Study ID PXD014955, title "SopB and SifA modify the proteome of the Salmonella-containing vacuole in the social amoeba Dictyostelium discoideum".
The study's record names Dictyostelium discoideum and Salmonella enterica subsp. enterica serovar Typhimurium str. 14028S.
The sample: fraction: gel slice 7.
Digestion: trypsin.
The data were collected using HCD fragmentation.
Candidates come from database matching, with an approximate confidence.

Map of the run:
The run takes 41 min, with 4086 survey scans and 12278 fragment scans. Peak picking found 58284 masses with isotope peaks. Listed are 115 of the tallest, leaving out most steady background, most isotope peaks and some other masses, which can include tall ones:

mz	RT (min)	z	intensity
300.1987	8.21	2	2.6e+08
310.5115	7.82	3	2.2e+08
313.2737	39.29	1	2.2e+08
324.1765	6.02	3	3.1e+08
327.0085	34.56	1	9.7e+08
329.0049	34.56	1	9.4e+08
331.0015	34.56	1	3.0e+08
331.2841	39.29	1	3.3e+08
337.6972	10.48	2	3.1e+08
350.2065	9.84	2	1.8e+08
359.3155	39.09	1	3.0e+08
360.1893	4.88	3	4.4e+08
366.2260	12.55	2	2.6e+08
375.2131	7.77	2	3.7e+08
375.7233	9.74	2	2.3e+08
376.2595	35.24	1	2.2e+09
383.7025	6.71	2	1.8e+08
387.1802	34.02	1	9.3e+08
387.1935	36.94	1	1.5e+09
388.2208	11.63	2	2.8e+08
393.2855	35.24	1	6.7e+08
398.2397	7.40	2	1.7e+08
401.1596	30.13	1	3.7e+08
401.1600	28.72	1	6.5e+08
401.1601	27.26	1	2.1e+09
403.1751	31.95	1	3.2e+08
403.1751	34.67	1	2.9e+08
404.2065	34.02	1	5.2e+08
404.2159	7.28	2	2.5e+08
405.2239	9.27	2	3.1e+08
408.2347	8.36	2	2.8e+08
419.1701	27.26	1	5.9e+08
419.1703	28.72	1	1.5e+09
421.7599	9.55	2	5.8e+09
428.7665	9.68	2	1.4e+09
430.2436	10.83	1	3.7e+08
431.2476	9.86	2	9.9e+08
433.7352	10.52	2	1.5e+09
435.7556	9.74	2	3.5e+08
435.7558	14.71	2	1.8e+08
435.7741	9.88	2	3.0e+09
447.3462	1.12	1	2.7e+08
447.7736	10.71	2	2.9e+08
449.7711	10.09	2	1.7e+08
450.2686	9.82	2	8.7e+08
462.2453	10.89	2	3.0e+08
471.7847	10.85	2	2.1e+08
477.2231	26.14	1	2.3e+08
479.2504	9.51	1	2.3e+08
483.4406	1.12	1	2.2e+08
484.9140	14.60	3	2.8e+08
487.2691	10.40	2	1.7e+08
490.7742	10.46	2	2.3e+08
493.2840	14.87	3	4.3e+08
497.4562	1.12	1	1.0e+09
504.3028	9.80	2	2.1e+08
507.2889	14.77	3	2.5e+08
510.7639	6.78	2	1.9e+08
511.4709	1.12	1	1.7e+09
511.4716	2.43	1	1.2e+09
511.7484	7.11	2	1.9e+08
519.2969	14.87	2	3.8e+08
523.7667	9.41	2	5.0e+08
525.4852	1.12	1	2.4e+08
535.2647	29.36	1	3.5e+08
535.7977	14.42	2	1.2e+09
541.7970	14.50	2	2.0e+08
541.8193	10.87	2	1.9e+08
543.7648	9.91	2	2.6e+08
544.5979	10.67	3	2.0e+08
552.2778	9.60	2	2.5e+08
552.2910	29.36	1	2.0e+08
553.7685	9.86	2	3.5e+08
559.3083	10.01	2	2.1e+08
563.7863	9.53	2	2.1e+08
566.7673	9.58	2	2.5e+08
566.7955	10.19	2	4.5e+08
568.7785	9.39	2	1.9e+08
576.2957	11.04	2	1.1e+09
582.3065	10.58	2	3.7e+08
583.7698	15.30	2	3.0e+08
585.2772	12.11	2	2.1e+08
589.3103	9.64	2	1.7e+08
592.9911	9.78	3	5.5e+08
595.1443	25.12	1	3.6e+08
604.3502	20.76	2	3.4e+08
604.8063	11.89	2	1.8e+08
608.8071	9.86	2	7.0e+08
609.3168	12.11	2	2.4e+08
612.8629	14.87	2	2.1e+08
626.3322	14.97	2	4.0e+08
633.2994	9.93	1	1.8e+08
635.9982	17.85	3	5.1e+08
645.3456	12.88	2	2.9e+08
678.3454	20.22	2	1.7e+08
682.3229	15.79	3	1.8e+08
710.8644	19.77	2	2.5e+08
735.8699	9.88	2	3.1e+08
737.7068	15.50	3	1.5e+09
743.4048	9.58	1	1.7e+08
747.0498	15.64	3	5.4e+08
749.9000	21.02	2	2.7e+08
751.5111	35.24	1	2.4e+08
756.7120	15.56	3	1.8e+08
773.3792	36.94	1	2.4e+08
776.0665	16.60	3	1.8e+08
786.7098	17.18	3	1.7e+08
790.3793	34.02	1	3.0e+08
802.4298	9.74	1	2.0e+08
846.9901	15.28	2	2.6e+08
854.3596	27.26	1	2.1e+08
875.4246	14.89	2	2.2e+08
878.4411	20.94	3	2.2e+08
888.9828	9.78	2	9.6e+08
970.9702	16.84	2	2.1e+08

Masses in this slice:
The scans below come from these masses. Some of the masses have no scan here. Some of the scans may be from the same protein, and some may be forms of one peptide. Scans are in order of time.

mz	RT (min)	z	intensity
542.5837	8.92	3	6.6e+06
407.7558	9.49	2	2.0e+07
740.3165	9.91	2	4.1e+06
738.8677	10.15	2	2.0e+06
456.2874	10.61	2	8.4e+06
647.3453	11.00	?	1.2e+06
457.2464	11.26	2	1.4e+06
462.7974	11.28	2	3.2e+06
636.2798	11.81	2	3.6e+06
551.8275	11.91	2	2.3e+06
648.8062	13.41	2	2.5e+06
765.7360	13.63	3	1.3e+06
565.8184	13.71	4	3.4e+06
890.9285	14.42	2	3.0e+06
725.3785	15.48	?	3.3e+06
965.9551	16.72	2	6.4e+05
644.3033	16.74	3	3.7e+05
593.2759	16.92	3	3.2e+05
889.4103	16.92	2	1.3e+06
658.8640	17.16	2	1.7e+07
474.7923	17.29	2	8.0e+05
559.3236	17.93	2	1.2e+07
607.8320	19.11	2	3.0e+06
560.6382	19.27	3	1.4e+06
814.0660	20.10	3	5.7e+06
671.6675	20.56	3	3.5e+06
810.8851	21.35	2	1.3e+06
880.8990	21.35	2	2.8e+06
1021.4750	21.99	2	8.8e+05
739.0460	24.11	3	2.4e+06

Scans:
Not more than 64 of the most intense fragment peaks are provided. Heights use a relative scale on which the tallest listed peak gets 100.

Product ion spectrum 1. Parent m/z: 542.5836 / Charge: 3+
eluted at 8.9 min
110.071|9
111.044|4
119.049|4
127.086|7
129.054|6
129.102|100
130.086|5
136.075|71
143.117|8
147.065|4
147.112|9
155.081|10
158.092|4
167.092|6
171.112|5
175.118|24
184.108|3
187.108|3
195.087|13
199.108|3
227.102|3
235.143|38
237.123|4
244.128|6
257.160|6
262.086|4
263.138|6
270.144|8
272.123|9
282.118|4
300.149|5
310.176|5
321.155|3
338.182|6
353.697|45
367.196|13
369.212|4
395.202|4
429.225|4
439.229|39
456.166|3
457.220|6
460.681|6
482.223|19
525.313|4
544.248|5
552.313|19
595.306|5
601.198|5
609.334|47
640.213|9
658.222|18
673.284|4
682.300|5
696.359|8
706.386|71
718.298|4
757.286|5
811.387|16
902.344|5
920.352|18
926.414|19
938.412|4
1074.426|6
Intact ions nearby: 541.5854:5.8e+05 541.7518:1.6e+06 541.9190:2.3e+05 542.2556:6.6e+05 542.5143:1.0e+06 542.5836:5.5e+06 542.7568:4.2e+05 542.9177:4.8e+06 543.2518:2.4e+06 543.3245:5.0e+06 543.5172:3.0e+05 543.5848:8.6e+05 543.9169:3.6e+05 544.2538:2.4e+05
Leading candidate: no reliable match

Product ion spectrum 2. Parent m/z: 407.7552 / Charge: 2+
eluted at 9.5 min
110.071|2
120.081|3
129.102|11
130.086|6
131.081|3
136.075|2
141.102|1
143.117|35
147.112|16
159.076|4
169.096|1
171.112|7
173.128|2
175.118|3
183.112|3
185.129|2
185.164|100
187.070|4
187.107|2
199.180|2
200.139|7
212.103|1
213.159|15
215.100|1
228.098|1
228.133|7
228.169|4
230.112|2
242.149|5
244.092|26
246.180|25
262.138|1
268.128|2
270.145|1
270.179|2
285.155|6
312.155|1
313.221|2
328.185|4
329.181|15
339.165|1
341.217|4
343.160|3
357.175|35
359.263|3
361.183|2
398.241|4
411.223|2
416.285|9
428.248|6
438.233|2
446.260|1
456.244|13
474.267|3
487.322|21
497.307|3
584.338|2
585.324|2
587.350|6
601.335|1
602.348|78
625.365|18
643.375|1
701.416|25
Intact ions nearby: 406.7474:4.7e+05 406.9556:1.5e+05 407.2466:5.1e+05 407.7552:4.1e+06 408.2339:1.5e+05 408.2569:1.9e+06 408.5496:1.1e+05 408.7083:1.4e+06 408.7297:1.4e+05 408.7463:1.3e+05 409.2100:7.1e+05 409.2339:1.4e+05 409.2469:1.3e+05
Leading candidate: LVDAGLVK (confidence 99%)
Protein: Aldose reductase A (alrA, Q6IMN8)
Matched peaks: 129.102 is y1-H2O+; 130.086 is y1-NH3+; 143.117 is int. GL-CO; 147.112 is y1+; 159.076 is int. DA-CO; 171.112 is int. GL; 185.164 is a2+; 187.070 is int. DA; 187.107 is int. VD-CO; 213.159 is b2+; 215.100 is int. VD; 228.169 is y2-H2O+; 242.149 is int. AGL; 244.092 is int. DAG; 246.180 is y2+; 270.179 is int. GLV; 328.185 is b3+; 341.217 is int. AGLV; 343.160 is int. VDAG; 357.175 is int. DAGL; 359.263 is y3+; 416.285 is y4+; 428.248 is a5+; 438.233 is b5-H2O+; 456.244 is b5+; 487.322 is y5+; 584.338 is y6-H2O+; 585.324 is y6-NH3+; 602.348 is y6+; 701.416 is y7+

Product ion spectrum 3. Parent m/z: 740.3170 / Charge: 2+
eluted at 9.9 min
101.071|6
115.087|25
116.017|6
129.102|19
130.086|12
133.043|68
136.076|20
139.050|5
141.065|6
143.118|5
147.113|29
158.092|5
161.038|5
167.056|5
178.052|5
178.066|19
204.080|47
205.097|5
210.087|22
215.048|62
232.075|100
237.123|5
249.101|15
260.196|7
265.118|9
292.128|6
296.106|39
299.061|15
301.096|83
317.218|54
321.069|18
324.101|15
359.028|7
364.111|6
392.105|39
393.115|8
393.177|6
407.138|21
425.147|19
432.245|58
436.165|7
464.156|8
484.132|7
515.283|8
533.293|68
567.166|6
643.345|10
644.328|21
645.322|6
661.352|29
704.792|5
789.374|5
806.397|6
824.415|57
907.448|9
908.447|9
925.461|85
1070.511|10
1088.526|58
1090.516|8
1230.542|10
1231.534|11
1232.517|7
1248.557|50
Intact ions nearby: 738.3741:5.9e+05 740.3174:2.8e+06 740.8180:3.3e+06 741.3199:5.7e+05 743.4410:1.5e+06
Leading candidate: AC[Carbamidomethyl]C[Carbamidomethyl]YTYQTN[Deamidated]GLK (confidence 99%)
Protein: Niemann-Pick C1 N-terminal domain-containing protein (DDB_G0291574, Q54ED0)
Matched peaks: 101.071 is imm Q; 129.102 is y1-H2O+; 130.086 is y1-NH3+; 133.043 is imm C(cam); 136.076 is imm Y; 147.113 is y1+; 204.080 is a2+; 232.075 is b2+; 237.123 is int. YT-CO; 260.196 is y2+; 265.118 is int. YT; 292.128 is int. YQ; 296.106 is int. C[Carbamidomethyl]Y-CO; 317.218 is y3+; 321.069 is int. C[Carbamidomethyl]C[Carbamidomethyl]; 324.101 is int. C[Carbamidomethyl]Y; 364.111 is a3+; 392.105 is b3+; 393.177 is int. TYQ; 407.138 is int. C[Carbamidomethyl]YT-H2O; 425.147 is int. C[Carbamidomethyl]YT; 432.245 is y4+; 484.132 is int. C[Carbamidomethyl]C[Carbamidomethyl]Y; 515.283 is y5-H2O+; 533.293 is y5+; 643.345 is y6-H2O+; 644.328 is y6-NH3+; 661.352 is y6+; 704.792 is y11++; 806.397 is y7-H2O+; 824.415 is y7+; 907.448 is y8-H2O+; 908.447 is y8-H2O+ 13C; 925.461 is y8+; 1070.511 is y9-H2O+; 1088.526 is y9+; 1230.542 is y10-H2O+; 1231.534 is y10-NH3+; 1248.557 is y10+

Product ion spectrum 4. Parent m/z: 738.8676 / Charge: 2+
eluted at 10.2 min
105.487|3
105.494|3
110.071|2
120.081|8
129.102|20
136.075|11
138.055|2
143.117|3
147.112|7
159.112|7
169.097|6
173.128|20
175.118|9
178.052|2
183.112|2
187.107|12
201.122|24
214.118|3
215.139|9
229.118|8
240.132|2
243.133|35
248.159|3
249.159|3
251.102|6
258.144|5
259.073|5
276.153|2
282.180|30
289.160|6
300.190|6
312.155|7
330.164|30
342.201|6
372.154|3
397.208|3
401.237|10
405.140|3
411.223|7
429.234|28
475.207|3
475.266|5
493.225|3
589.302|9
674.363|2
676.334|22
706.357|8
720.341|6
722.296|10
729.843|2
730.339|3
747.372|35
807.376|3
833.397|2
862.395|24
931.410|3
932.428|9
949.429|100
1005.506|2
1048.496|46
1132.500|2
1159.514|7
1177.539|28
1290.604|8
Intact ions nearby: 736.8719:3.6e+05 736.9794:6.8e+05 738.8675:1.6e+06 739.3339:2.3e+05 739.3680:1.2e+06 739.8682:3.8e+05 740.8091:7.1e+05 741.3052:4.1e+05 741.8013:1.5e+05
Leading candidate: VSLEVSDASNSVNR (confidence 99%)
Protein: Uncharacterized protein (DDB_G0278047, Q54YW3)
Matched peaks: 159.112 is a2+; 169.097 is b2-H2O+; 173.128 is int. SL-CO; 175.118 is y1+; 183.112 is int. SL-H2O; 187.107 is b2+; 201.122 is int. SL; 214.118 is int. VN; 215.139 is int. LE-CO; 229.118 is int. EV; 243.133 is int. LE; 282.180 is b3-H2O+; 289.160 is y2+; 300.190 is b3+; 312.155 is int. SLE-H2O; 330.164 is int. SLE; 342.201 is int. LEV; 401.237 is a4+; 411.223 is b4-H2O+; 429.234 is b4+; 589.302 is y5+; 676.334 is y6+; 730.339 is y7-NH3+; 747.372 is y7+; 862.395 is y8+; 931.410 is y9-H2O+; 949.429 is y9+; 1048.496 is y10+; 1177.539 is y11+

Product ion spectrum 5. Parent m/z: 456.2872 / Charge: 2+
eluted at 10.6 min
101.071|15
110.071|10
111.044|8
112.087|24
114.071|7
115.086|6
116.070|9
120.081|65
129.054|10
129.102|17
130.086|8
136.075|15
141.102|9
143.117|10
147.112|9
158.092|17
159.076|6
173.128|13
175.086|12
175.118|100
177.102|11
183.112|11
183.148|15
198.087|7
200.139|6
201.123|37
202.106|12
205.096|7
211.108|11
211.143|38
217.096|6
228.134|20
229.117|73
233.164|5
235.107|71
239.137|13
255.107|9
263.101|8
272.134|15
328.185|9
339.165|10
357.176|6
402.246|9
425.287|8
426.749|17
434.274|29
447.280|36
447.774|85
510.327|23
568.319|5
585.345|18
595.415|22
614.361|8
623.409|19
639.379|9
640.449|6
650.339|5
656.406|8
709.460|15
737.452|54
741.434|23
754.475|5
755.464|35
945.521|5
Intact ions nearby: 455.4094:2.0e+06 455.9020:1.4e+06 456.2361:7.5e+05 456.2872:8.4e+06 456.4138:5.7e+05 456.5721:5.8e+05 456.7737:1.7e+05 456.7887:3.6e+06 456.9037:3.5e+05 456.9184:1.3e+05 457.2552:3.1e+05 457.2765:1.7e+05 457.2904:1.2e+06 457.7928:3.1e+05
Leading candidate: unassigned

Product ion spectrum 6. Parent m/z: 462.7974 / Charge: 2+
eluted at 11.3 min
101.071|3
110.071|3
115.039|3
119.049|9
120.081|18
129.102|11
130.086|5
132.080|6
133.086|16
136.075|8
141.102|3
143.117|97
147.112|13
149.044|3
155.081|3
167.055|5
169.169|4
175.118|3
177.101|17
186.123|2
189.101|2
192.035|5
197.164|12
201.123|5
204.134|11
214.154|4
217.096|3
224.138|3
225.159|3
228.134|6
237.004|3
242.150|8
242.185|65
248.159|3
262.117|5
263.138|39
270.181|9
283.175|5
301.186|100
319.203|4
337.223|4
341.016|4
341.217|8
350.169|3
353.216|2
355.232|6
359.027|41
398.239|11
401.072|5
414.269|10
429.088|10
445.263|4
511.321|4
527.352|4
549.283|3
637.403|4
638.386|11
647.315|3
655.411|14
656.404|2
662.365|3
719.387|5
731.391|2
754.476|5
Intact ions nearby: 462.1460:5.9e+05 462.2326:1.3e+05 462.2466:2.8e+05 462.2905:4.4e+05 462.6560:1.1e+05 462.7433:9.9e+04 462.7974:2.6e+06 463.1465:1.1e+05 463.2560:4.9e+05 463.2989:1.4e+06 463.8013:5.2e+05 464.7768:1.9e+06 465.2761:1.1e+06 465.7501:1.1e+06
Leading candidate: [Carbamidomethyl]-LVQIIPGK (confidence 90%)
Protein: Citrate synthase, mitochondrial (cs, Q553V1)
Matched peaks: 101.071 is imm Q; 129.102 is y1-H2O+; 130.086 is y1-NH3+; 143.117 is a1+; 147.112 is y1+; 155.081 is int. PG; 186.123 is y2-H2O+; 204.134 is y2+; 214.154 is int. QI-CO; 228.134 is int. VQ; 242.150 is int. QI; 242.185 is a2+; 270.181 is b2+; 283.175 is y3-H2O+; 301.186 is y3+; 341.217 is int. VQI; 355.232 is int. QII; 398.239 is b3+; 414.269 is y4+; 511.321 is b4+; 527.352 is y5+; 638.386 is y6-NH3+; 655.411 is y6+; 754.476 is y7+

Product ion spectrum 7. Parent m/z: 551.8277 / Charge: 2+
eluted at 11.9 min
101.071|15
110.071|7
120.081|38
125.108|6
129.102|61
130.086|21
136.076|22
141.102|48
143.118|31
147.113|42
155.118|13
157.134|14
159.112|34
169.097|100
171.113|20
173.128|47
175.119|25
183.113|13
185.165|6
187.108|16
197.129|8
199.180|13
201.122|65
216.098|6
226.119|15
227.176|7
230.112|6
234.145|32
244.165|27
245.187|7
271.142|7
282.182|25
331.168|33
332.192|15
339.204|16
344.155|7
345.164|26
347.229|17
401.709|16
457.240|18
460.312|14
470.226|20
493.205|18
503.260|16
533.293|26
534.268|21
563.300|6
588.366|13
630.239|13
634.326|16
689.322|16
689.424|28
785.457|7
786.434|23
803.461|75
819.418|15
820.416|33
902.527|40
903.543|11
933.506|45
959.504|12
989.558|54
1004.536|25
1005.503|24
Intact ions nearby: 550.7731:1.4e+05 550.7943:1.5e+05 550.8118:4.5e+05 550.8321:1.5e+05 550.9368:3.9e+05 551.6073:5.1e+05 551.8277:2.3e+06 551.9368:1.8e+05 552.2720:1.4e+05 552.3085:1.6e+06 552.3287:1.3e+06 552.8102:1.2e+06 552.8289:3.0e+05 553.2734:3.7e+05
Leading candidate: LSVNTQLLSK (confidence 99%)
Protein: Probable dimethyladenosine transferase (dimt1, Q54QK7)
Matched peaks: 101.071 is imm Q; 129.102 is y1-H2O+; 130.086 is y1-NH3+; 147.113 is y1+; 173.128 is a2+; 183.113 is b2-H2O+; 201.122 is b2+; 234.145 is y2+; 282.182 is b3-H2O+; 344.155 is int. NTQ; 347.229 is y3+; 457.240 is int. NTQL; 460.312 is y4+; 588.366 is y5+; 689.424 is y6+; 785.457 is y7-H2O+; 786.434 is y7-NH3+; 803.461 is y7+; 902.527 is y8+; 989.558 is y9+

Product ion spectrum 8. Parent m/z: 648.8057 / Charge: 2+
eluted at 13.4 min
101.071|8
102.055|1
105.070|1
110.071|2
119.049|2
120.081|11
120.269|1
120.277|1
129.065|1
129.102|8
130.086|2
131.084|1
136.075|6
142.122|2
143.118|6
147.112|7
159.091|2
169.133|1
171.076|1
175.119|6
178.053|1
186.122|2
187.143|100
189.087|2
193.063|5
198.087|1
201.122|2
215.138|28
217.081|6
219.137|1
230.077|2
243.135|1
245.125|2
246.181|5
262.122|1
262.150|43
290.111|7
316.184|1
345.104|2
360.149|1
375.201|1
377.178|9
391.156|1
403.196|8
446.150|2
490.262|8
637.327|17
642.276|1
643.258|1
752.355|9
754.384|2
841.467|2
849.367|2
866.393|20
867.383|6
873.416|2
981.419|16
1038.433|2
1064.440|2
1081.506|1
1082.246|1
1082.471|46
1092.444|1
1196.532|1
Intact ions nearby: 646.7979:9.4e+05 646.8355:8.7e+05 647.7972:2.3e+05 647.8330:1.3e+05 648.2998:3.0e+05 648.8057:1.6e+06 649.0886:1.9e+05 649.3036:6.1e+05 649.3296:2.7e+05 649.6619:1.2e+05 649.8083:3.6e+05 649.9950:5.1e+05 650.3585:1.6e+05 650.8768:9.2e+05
Leading candidate: TLTDNDFLDSR (confidence 99%)
Protein: Probable dimethyladenosine transferase (dimt1, Q54QK7)
Matched peaks: 120.081 is imm F; 175.119 is y1+; 187.143 is a2+; 189.087 is int. TD-CO; 215.138 is b2+; 217.081 is int. TD; 230.077 is int. DN; 245.125 is y2-NH3+; 262.150 is y2+; 316.184 is b3+; 345.104 is int. DND; 360.149 is y3-NH3+; 377.178 is y3+; 446.150 is int. TDND; 490.262 is y4+; 637.327 is y5+; 642.276 is b6-H2O+; 643.258 is b6-NH3+; 752.355 is y6+; 849.367 is y7-NH3+; 866.393 is y7+; 981.419 is y8+; 1082.471 is y9+

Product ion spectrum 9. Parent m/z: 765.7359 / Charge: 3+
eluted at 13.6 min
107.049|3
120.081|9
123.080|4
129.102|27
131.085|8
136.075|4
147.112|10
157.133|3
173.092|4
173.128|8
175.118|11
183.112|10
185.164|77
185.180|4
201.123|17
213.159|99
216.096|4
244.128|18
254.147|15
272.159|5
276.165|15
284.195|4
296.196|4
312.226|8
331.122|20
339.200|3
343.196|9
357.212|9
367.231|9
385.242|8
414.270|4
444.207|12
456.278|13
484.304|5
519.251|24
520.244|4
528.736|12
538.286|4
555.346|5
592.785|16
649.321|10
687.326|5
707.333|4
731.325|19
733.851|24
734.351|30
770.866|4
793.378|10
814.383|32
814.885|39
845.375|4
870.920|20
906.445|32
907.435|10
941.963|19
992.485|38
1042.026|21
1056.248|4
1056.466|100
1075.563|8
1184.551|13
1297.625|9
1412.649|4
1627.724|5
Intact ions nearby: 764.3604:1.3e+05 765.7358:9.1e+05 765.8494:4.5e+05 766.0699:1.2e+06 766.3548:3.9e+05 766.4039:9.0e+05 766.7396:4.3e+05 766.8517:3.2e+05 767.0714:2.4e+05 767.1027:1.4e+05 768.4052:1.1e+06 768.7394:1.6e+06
Leading candidate: VLVTAAISQDLKPNNPDNETR (confidence 99%)
Protein: Guanine nucleotide-binding protein alpha-5 subunit (gpaE, P34043)
Matched peaks: 173.092 is int. TA; 173.128 is int. VT-CO; 175.118 is y1+; 183.112 is int. VT-H2O; 185.164 is a2+; 201.123 is int. VT; 213.159 is b2+; 216.096 is int. SQ; 244.128 is int. TAA; 254.147 is int. VTA-H2O; 272.159 is int. VTA; 276.165 is y2+; 312.226 is b3+; 331.122 is int. SQD; 343.196 is int. VTAA; 357.212 is int. DLK; 385.242 is int. LVTA; 444.207 is int. ISQD; 484.304 is b5+; 519.251 is y4+; 528.736 is y9++; 555.346 is b6+; 592.785 is y10++; 649.321 is y11++; 731.325 is y6+; 770.866 is y13++; 814.383 is y14++; 814.885 is y14++ 13C; 845.375 is y7+; 870.920 is y15++; 906.445 is y16++; 941.963 is y17++; 992.485 is y18++; 1042.026 is y19++; 1056.466 is y9+; 1184.551 is y10+; 1297.625 is y11+; 1412.649 is y12+

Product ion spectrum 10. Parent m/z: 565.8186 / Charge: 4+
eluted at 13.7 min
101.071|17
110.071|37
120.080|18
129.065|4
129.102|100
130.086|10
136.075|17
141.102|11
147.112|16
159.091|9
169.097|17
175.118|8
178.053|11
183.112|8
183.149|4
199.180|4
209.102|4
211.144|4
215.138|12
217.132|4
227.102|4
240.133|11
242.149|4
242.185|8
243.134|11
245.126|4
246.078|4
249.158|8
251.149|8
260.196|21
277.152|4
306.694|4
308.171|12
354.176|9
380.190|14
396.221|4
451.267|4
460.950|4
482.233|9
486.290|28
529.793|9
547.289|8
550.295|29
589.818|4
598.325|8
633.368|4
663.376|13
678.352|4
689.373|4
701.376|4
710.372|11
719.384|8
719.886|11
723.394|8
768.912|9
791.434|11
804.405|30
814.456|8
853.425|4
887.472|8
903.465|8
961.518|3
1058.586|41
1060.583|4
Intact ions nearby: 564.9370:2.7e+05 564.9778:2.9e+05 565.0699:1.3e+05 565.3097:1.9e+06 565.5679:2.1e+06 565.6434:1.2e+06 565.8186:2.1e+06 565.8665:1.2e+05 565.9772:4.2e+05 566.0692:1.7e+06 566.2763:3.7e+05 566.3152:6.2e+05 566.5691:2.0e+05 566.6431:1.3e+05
Leading candidate: IKPAANQVELHPFLSQPELK at M+1 (confidence 99%)
Protein: Aldose reductase A (alrA, Q6IMN8)
Matched peaks: 101.071 is imm Q; 110.071 is imm H; 120.080 is imm F; 129.102 is y1-H2O+; 130.086 is y1-NH3+; 147.112 is y1+; 240.133 is int. PAA; 242.185 is b2+; 260.196 is y2+; 354.176 is int. PAAN; 380.190 is int. ELH; 482.233 is int. PAANQ; 486.290 is y4+; 529.793 is y9++; 589.818 is y10-NH3++; 598.325 is y10++; 701.376 is y6+; 710.372 is y12-H2O++; 719.384 is y12++; 719.886 is y12++ 13C; 723.394 is b13++; 768.912 is y13++; 814.456 is y7+; 887.472 is b16++; 961.518 is y8+; 1058.586 is y9+

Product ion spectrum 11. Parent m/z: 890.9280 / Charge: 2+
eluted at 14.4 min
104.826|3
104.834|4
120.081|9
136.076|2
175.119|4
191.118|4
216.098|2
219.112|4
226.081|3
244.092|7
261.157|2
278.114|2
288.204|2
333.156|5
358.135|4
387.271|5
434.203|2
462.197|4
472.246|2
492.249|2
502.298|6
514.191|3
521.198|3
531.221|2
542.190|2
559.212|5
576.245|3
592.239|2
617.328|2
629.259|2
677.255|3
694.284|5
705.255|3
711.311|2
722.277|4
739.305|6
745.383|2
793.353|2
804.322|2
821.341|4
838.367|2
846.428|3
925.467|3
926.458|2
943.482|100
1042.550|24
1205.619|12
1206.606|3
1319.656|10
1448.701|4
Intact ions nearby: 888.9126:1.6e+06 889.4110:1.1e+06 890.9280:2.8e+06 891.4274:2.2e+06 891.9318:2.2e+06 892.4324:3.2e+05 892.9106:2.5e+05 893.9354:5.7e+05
Leading candidate: FANENYVPTQDDVLR (confidence 99%)
Protein: Guanine nucleotide-binding protein alpha-5 subunit (gpaE, P34043)
Matched peaks: 120.081 is imm F; 136.076 is imm Y; 175.119 is y1+; 191.118 is a2+; 216.098 is int. NE-CO; 219.112 is b2+; 226.081 is int. NE-H2O; 244.092 is int. NE; 278.114 is int. NY; 288.204 is y2+; 333.156 is b3+; 358.135 is int. NEN; 387.271 is y3+; 434.203 is a4+; 462.197 is b4+; 472.246 is y8++; 502.298 is y4+; 521.198 is int. NENY; 559.212 is b5-NH3+; 576.245 is b5+; 617.328 is y5+; 711.311 is a6+; 722.277 is b6-NH3+; 739.305 is b6+; 745.383 is y6+; 821.341 is b7-NH3+; 838.367 is b7+; 846.428 is y7+; 925.467 is y8-H2O+; 926.458 is y8-NH3+; 943.482 is y8+; 1042.550 is y9+; 1205.619 is y10+; 1319.656 is y11+; 1448.701 is y12+

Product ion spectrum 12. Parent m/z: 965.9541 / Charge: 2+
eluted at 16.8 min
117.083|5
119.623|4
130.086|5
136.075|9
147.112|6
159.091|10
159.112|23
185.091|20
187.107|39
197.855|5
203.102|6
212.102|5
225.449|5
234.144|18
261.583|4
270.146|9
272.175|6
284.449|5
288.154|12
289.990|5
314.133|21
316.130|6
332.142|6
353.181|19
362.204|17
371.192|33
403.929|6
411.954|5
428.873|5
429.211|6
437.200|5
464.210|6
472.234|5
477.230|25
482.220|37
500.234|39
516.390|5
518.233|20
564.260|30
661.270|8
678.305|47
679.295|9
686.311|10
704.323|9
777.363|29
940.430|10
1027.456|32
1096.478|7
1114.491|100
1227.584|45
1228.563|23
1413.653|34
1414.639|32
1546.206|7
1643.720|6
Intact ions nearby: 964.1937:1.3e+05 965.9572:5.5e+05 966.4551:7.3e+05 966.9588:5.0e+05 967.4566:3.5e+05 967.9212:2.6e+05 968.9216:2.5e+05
Leading candidate: SVTTEWISSYVNSDQSK (confidence 99%)
Protein: Citrate synthase, mitochondrial (cs, Q553V1)
Matched peaks: 130.086 is y1-NH3+; 136.075 is imm Y; 147.112 is y1+; 159.091 is imm W; 159.112 is a2+; 185.091 is int. TT-H2O; 187.107 is b2+; 203.102 is int. TT; 234.144 is y2+; 270.146 is b3-H2O+; 288.154 is b3+; 314.133 is int. TTE-H2O; 316.130 is int. EW; 332.142 is int. TTE; 362.204 is y3+; 371.192 is b4-H2O+; 429.211 is int. EWI; 437.200 is int. SSYV; 464.210 is int. SYVN; 477.230 is y4+; 500.234 is b5-H2O+; 564.260 is y5+; 661.270 is y6-NH3+; 678.305 is y6+; 686.311 is b6-H2O+; 704.323 is b6+; 777.363 is y7+; 940.430 is y8+; 1027.456 is y9+; 1096.478 is y10-H2O+; 1114.491 is y10+; 1227.584 is y11+; 1413.653 is y12+

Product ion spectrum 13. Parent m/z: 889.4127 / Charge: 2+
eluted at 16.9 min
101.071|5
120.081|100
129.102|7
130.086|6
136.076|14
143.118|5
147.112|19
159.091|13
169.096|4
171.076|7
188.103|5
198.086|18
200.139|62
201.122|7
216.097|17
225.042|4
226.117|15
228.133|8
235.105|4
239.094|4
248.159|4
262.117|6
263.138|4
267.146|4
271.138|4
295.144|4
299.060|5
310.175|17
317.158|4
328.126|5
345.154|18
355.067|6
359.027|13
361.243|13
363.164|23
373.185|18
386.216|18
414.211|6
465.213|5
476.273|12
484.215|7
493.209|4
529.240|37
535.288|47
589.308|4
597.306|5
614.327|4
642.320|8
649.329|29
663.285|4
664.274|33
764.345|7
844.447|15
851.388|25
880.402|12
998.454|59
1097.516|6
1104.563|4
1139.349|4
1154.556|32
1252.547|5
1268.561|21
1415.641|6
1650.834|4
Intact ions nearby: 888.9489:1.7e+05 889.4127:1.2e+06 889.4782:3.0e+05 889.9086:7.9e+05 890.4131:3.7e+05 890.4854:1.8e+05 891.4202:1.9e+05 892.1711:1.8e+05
Leading candidate: QSFFNGVFSDNPQYK (confidence 99%)
Protein: Niemann-Pick C1 N-terminal domain-containing protein (DDB_G0291574, Q54ED0)
Matched peaks: 101.071 is a1+; 120.081 is imm F; 129.102 is y1-H2O+; 130.086 is y1-NH3+; 136.076 is imm Y; 147.112 is y1+; 188.103 is a2+; 198.086 is b2-H2O+; 216.097 is b2+; 226.117 is int. PQ; 235.105 is int. SF; 262.117 is int. FN; 267.146 is int. FF-CO; 271.138 is int. NGV; 295.144 is int. FF; 310.175 is y2+; 345.154 is b3-H2O+; 363.164 is b3+; 493.209 is b4-NH3+; 535.288 is y4+; 649.329 is y5+; 663.285 is b6-H2O+; 664.274 is b6-NH3+; 764.345 is y6+; 851.388 is y7+; 880.402 is precursor-H2O++; 998.454 is y8+; 1097.516 is y9+; 1154.556 is y10+; 1415.641 is y12+

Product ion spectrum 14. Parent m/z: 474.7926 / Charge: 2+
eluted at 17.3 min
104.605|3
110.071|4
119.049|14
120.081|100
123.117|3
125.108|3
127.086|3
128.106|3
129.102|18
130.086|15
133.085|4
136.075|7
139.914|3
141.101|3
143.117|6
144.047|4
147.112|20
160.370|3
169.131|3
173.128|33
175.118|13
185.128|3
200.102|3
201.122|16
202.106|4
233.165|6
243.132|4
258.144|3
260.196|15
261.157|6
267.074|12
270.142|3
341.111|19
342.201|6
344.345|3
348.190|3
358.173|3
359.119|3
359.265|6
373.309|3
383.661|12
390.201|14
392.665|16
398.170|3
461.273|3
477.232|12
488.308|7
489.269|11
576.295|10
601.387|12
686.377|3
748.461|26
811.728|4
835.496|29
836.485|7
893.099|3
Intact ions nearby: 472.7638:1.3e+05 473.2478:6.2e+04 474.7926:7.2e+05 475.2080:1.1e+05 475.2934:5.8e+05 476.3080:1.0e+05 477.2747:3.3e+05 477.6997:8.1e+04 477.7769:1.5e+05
Leading candidate: LSFLEVIK (confidence 98%)
Protein: J domain-containing protein (DDB_G0287215, Q54KP5)
Matched peaks: 120.081 is imm F; 129.102 is y1-H2O+; 130.086 is y1-NH3+; 147.112 is y1+; 173.128 is a2+; 201.122 is b2+; 233.165 is int. FL-CO; 243.132 is int. LE; 260.196 is y2+; 261.157 is int. FL; 342.201 is int. LEV; 348.190 is b3+; 359.265 is y3+; 390.201 is int. FLE; 461.273 is b4+; 477.232 is int. SFLE; 488.308 is y4+; 489.269 is int. FLEV; 601.387 is y5+; 748.461 is y6+; 835.496 is y7+

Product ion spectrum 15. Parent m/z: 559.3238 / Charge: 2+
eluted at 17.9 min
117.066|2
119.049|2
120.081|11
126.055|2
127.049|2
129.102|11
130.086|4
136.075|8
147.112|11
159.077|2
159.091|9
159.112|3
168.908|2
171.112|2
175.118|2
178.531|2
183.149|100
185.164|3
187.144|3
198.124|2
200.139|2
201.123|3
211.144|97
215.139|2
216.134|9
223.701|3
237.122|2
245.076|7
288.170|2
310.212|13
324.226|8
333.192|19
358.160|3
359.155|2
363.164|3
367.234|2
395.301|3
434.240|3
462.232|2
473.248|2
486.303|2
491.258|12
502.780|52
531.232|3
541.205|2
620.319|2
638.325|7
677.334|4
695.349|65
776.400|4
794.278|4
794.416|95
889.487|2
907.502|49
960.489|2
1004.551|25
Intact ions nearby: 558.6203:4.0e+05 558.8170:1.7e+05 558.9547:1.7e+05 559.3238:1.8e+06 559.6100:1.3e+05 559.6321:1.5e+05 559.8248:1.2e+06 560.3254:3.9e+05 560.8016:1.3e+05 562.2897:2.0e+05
Leading candidate: IPLVGFGTWK (confidence 99%)
Protein: Aldose reductase A (alrA, Q6IMN8)
Matched peaks: 120.081 is imm F; 129.102 is y1-H2O+; 130.086 is y1-NH3+; 147.112 is y1+; 159.077 is int. GT; 159.091 is imm W; 183.149 is a2+; 211.144 is b2+; 310.212 is int. PLV; 324.226 is b3+; 333.192 is y2+; 363.164 is int. GFGT; 367.234 is int. PLVG; 434.240 is y3+; 473.248 is y4-H2O+; 491.258 is y4+; 502.780 is y9++; 620.319 is y5-H2O+; 638.325 is y5+; 677.334 is y6-H2O+; 695.349 is y6+; 776.400 is y7-H2O+; 794.416 is y7+; 889.487 is y8-H2O+; 907.502 is y8+; 1004.551 is y9+

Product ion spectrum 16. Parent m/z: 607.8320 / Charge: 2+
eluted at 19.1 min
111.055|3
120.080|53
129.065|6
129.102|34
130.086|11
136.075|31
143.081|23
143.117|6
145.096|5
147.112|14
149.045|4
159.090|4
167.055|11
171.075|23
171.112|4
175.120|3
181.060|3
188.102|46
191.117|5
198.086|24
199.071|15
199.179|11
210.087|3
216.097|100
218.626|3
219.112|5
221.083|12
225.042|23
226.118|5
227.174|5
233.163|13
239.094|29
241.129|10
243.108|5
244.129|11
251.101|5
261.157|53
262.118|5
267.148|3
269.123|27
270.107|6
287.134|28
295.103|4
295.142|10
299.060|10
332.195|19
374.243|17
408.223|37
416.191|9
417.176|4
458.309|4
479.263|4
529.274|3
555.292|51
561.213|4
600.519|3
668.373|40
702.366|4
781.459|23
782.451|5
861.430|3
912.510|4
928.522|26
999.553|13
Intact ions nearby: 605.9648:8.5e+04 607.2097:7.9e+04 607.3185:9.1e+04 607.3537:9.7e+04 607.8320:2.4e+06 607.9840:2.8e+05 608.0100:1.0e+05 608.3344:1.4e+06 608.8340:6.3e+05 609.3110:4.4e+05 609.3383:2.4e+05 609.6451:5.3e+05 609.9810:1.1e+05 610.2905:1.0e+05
Leading candidate: NTAFIIFFNK (confidence 99%)
Protein: Guanine nucleotide-binding protein alpha-5 subunit (gpaE, P34043)
Matched peaks: 120.080 is imm F; 129.102 is y1-H2O+; 130.086 is y1-NH3+; 147.112 is y1+; 188.102 is a2+; 191.117 is int. AF-CO; 198.086 is b2-H2O+; 199.071 is b2-NH3+; 199.179 is int. II-CO; 216.097 is b2+; 219.112 is int. AF; 227.174 is int. II; 244.129 is y2-NH3+; 261.157 is y2+; 262.118 is int. FN; 267.148 is int. FF-CO; 269.123 is b3-H2O+; 270.107 is b3-NH3+; 287.134 is b3+; 295.142 is int. FF; 332.195 is int. AFI; 374.243 is int. FII; 408.223 is y3+; 416.191 is b4-H2O+; 417.176 is b4-NH3+; 529.274 is b5-H2O+; 555.292 is y4+; 668.373 is y5+; 781.459 is y6+; 928.522 is y7+; 999.553 is y8+

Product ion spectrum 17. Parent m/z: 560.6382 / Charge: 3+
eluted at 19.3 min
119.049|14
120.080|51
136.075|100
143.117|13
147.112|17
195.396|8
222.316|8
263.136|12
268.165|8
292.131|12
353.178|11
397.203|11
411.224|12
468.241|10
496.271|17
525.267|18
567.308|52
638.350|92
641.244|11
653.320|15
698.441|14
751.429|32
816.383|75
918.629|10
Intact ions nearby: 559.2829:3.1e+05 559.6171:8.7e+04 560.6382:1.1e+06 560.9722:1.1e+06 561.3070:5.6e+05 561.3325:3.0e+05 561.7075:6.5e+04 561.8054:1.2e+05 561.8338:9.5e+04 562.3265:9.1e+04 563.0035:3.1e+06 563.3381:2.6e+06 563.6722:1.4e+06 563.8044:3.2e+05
Leading candidate: [Carbamidomethyl]-LPEVAALIYQNTYK (confidence 75%)
Protein: Citrate synthase, mitochondrial (cs, Q553V1), if the peptide is right
Matched peaks: 136.075 is imm Y; 143.117 is a1+; 147.112 is y1+; 263.136 is y4++; 268.165 is b2+; 397.203 is b3+; 411.224 is y3+; 468.241 is int. PEVAA; 496.271 is b4+; 525.267 is y4+; 567.308 is b5+; 638.350 is b6+; 653.320 is y5+; 751.429 is b7+; 816.383 is y6+

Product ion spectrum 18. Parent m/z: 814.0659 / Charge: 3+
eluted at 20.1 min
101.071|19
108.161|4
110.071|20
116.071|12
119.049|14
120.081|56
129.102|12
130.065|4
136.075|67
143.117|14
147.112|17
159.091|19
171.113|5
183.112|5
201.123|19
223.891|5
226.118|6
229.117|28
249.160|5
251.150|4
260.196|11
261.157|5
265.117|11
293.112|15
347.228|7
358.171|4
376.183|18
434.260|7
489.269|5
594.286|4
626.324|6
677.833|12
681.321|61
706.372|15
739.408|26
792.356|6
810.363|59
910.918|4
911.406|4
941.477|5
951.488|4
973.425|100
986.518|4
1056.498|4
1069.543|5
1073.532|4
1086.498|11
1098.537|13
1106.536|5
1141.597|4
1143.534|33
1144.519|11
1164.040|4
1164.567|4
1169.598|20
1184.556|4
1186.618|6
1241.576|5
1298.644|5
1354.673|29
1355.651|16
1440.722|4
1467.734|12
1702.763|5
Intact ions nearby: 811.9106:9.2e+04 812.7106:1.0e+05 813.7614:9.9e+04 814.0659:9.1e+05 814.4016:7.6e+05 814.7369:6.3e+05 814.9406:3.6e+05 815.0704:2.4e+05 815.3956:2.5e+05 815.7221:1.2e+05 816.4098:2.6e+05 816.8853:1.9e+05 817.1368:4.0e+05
Leading candidate: IDFILHPDFAQGLYESC[Carbamidomethyl]SSIK (confidence 99%)
Protein: Niemann-Pick C1 N-terminal domain-containing protein (DDB_G0291574, Q54ED0)
Matched peaks: 101.071 is imm Q; 110.071 is imm H; 120.081 is imm F; 129.102 is y1-H2O+; 136.075 is imm Y; 143.117 is int. GL-CO; 147.112 is y1+; 171.113 is int. GL; 201.123 is a2+; 229.117 is b2+; 251.150 is int. LH; 260.196 is y2+; 261.157 is int. FI; 265.117 is int. YE-CO; 293.112 is int. YE; 347.228 is y3+; 358.171 is b3-H2O+; 376.183 is b3+; 434.260 is y4+; 489.269 is b4+; 594.286 is y5+; 677.833 is b12++; 681.321 is y6+; 739.408 is b6+; 792.356 is y7-H2O+; 810.363 is y7+; 910.918 is y16-H2O++; 911.406 is y16-NH3++; 951.488 is b8+; 973.425 is y8+; 1086.498 is y9+; 1106.536 is y19++; 1141.597 is a10+; 1143.534 is y10+; 1164.040 is y20++; 1169.598 is b10+; 1354.673 is b12+

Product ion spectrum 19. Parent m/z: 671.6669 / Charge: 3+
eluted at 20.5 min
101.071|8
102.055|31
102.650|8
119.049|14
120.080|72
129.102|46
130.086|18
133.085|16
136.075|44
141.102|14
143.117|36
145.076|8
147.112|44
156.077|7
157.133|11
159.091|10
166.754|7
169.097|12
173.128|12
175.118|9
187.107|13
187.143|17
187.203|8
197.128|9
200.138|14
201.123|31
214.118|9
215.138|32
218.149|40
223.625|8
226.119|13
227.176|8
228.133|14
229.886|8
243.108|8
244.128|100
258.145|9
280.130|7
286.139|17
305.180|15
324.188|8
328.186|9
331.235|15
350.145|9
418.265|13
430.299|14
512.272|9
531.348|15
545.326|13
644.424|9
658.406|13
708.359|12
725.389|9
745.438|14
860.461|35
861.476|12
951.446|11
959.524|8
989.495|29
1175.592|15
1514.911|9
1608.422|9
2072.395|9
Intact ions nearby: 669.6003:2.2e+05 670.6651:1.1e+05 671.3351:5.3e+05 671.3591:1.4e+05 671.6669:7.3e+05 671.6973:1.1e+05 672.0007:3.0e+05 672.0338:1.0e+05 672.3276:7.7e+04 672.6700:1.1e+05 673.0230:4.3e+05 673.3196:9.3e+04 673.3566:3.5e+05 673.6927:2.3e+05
Leading candidate: DKYWESTLEDSLDVIAK at M+1 (confidence 99%)
Protein: Citrate synthase, mitochondrial (cs, Q553V1)
Matched peaks: 102.055 is imm E; 129.102 is y1-H2O+; 130.086 is y1-NH3+; 136.075 is imm Y; 147.112 is y1+; 159.091 is imm W; 200.138 is y2-H2O+; 201.123 is y2-NH3+; 218.149 is y2+; 226.119 is b2-H2O+; 244.128 is b2+; 328.186 is int. LDV; 331.235 is y3+; 430.299 is y4+; 545.326 is y5+; 658.406 is y6+; 745.438 is y7+; 860.461 is y8+; 989.495 is y9+

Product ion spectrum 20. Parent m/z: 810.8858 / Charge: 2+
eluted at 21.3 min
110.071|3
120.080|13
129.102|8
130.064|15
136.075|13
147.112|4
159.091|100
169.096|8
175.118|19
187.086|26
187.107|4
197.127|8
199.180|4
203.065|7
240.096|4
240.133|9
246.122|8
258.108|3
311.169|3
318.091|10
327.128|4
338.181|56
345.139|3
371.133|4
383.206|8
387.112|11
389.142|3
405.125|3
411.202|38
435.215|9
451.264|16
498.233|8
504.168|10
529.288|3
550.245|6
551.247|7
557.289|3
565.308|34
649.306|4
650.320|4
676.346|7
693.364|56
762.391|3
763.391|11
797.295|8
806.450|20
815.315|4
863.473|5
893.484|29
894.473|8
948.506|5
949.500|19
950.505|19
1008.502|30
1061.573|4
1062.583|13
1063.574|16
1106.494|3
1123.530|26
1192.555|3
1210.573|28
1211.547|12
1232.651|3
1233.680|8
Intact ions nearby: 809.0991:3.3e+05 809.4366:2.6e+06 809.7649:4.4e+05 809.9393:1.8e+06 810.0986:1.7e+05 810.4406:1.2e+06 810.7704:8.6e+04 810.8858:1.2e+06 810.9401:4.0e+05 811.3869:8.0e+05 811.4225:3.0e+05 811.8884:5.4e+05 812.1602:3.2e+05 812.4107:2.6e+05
Leading candidate: [Gln->pyro-Glu]-QLWSDDSIQNIYR (confidence 99%)
Protein: Guanine nucleotide-binding protein alpha-5 subunit (gpaE, P34043)
Matched peaks: 136.075 is imm Y; 159.091 is imm W; 175.118 is y1+; 197.127 is a2+; 203.065 is int. SD; 318.091 is int. SDD; 338.181 is y2+; 371.133 is int. WSD-H2O; 383.206 is a3+; 389.142 is int. WSD; 405.125 is int. SDDS; 411.202 is b3+; 451.264 is y3+; 498.233 is b4+; 504.168 is int. WSDD; 565.308 is y4+; 676.346 is y5-NH3+; 693.364 is y5+; 806.450 is y6+; 815.315 is b7+; 893.484 is y7+; 1008.502 is y8+; 1123.530 is y9+; 1192.555 is y10-H2O+; 1210.573 is y10+

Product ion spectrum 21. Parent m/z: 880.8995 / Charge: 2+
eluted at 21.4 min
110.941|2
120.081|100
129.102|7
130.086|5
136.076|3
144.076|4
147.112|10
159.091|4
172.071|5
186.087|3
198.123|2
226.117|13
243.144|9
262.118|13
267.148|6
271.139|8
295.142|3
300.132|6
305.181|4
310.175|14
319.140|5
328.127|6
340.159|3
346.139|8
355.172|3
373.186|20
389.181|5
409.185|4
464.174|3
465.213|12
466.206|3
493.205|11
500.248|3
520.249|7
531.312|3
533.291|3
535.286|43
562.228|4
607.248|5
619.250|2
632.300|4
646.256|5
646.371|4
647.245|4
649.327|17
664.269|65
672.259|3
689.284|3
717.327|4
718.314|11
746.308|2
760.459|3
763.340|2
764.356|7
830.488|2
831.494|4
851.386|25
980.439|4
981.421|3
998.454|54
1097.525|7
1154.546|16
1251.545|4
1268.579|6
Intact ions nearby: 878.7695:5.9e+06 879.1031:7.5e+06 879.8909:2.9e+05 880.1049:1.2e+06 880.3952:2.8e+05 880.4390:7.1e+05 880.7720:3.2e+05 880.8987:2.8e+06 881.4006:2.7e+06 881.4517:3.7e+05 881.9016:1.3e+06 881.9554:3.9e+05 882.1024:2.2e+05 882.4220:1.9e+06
Compared with scan 13, this peptide measures about 17.03 Da lighter. Recurring here: scan 13's y2+, y4+, y5+, y6+, y7+, y8+, y9+ and y10+. Shifted by that mass: that scan's b3+ to 346.139.
Leading candidate: [Gln->pyro-Glu]-QSFFNGVFSDNPQYK (confidence 99%)
Protein: Niemann-Pick C1 N-terminal domain-containing protein (DDB_G0291574, Q54ED0)
Matched peaks: 120.081 is imm F; 129.102 is y1-H2O+; 130.086 is y1-NH3+; 136.076 is imm Y; 144.076 is int. NG-CO; 147.112 is y1+; 172.071 is int. NG; 198.123 is int. PQ-CO; 226.117 is int. PQ; 262.118 is int. FN; 267.148 is int. FF-CO; 271.139 is int. NGV; 295.142 is int. FF; 310.175 is y2+; 319.140 is int. FNG; 328.127 is b3-H2O+; 340.159 is int. NPQ; 346.139 is b3+; 389.181 is int. PQY; 409.185 is int. FFN; 464.174 is int. FSDN; 465.213 is a4+; 466.206 is int. FFNG; 493.205 is b4+; 535.286 is y4+; 607.248 is b5+; 632.300 is y5-NH3+; 646.256 is b6-H2O+; 647.245 is b6-NH3+; 649.327 is y5+; 664.269 is b6+; 746.308 is b7-NH3+; 763.340 is b7+; 764.356 is y6+; 851.386 is y7+; 980.439 is y8-H2O+; 981.421 is y8-NH3+; 998.454 is y8+; 1097.525 is y9+; 1154.546 is y10+; 1268.579 is y11+

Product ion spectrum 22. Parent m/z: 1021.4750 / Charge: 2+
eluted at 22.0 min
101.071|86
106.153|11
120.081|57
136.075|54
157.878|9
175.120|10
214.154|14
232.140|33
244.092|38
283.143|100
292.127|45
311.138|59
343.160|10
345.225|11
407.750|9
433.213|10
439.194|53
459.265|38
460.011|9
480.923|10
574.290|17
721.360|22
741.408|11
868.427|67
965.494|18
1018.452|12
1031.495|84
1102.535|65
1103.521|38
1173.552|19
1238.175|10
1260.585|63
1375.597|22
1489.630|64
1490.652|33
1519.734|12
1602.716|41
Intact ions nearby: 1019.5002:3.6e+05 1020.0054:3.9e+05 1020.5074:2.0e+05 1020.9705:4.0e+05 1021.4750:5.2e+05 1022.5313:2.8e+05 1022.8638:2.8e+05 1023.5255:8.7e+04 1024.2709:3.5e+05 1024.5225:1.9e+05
Leading candidate: FYQLNDSAAYFFDNIGR at M+1 (confidence 75%) or FYQLN[Deamidated]DSAAYFFDNIGR (confidence 25%)
Protein: Guanine nucleotide-binding protein alpha-5 subunit (gpaE, P34043)
Matched peaks (best match): 101.071 is imm Q; 120.081 is imm F; 136.075 is imm Y; 175.120 is y1+; 232.140 is y2+; 283.143 is a2+; 292.127 is int. YQ; 311.138 is b2+; 343.160 is int. LND; 345.225 is y3+; 439.194 is b3+; 459.265 is y4+; 574.290 is y5+; 721.360 is y6+; 868.427 is y7+; 1031.495 is y8+; 1102.535 is y9+; 1173.552 is y10+; 1260.585 is y11+

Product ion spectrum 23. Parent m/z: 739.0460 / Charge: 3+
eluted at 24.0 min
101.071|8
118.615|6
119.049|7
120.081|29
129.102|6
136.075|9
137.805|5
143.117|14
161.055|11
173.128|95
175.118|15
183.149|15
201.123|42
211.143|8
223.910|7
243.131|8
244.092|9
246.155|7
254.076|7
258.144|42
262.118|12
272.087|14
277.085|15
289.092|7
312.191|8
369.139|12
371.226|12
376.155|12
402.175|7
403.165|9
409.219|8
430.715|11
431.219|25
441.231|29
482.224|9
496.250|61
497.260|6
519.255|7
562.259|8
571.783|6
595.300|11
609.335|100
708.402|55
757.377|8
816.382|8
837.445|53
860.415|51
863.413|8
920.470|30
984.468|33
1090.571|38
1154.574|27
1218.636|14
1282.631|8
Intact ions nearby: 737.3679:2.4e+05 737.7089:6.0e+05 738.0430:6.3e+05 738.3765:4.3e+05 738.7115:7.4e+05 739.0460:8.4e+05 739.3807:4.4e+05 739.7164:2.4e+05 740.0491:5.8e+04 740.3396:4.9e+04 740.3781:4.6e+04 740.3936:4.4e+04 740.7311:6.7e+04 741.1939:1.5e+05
Leading candidate: SIGLSNFNVQGLM[Oxidation]EVLSYAR at M+1 (confidence 99%)
Protein: Aldose reductase A (alrA, Q6IMN8)
Matched peaks: 101.071 is imm Q; 120.081 is imm F; 136.075 is imm Y; 173.128 is a2+; 175.118 is y1+; 201.123 is b2+; 246.155 is y2+; 258.144 is b3+; 262.118 is int. NF; 277.085 is int. M[Oxidation]E; 371.226 is b4+; 376.155 is int. M[Oxidation]EV; 409.219 is y3+; 496.250 is y4+; 609.335 is y5+; 708.402 is y6+; 816.382 is b8-NH3+; 837.445 is y7+; 984.468 is y8+; 1154.574 is y10+; 1218.636 is y11-CH4SO+; 1282.631 is y11+

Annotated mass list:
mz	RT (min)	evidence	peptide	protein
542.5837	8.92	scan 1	unlabelled	-
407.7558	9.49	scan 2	LVDAGLVK	alrA
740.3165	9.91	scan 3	AC[Carbamidomethyl]C[Carbamidomethyl]YTYQTN[Deamidated]GLK	Niemann-Pick C1 N-terminal domain-containing protein (Q54ED0)
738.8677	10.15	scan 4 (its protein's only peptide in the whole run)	VSLEVSDASNSVNR	Uncharacterized protein (Q54YW3) (rests on one peptide)
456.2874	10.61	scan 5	unlabelled	-
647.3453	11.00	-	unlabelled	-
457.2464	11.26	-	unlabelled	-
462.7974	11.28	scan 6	[Carbamidomethyl]-LVQIIPGK	cs
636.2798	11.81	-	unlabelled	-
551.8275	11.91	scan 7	LSVNTQLLSK	dimt1
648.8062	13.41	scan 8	TLTDNDFLDSR	dimt1
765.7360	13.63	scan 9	VLVTAAISQDLKPNNPDNETR	gpaE
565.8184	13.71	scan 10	IKPAANQVELHPFLSQPELK at M+1	alrA
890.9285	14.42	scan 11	FANENYVPTQDDVLR	gpaE
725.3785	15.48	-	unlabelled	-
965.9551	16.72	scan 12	SVTTEWISSYVNSDQSK	cs
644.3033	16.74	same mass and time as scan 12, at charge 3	SVTTEWISSYVNSDQSK	cs
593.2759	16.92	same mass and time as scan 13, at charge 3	QSFFNGVFSDNPQYK	Niemann-Pick C1 N-terminal domain-containing protein (Q54ED0)
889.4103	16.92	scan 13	QSFFNGVFSDNPQYK	Niemann-Pick C1 N-terminal domain-containing protein (Q54ED0)
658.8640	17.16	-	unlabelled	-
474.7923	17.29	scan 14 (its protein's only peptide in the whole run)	LSFLEVIK	J domain-containing protein (Q54KP5) (rests on one peptide)
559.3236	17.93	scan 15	IPLVGFGTWK	alrA
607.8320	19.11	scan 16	NTAFIIFFNK	gpaE
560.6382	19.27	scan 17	[Carbamidomethyl]-LPEVAALIYQNTYK (uncertain)	cs, if the peptide is right
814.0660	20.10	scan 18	IDFILHPDFAQGLYESC[Carbamidomethyl]SSIK	Niemann-Pick C1 N-terminal domain-containing protein (Q54ED0)
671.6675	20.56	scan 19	DKYWESTLEDSLDVIAK at M+1	cs
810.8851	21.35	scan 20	[Gln->pyro-Glu]-QLWSDDSIQNIYR	gpaE
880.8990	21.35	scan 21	[Gln->pyro-Glu]-QSFFNGVFSDNPQYK	Niemann-Pick C1 N-terminal domain-containing protein (Q54ED0)
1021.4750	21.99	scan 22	FYQLNDSAAYFFDNIGR at M+1 (uncertain)	gpaE
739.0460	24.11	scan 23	SIGLSNFNVQGLM[Oxidation]EVLSYAR at M+1	alrA

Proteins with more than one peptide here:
- Scans 2, 10, 15 and 23: 4 peptides of Aldose reductase A (alrA, Q6IMN8). These scans cover residues 13-22 and 146-193 of its 297 residues.
- Scans 3, 13, 18 and 21: 3 peptides of Niemann-Pick C1 N-terminal domain-containing protein (DDB_G0291574, Q54ED0). These scans cover residues 73-84, 136-156 and 171-185 of its 243 residues.
- Scans 6, 12 and 19: 3 peptides of Citrate synthase, mitochondrial (cs, Q553V1). These scans cover residues 28-35, 183-199 and 443-459 of its 460 residues. Scan 17 may belong here too.
- Scans 7 and 8: 2 peptides of Probable dimethyladenosine transferase (dimt1, Q54QK7). These scans cover residues 174-183 and 280-290 of its 314 residues.
- Scans 9, 11, 16, 20 and 22: 5 peptides of Guanine nucleotide-binding protein alpha-5 subunit (gpaE, P34043). These scans cover residues 79-99, 123-135, 140-171 and 256-265 of its 347 residues.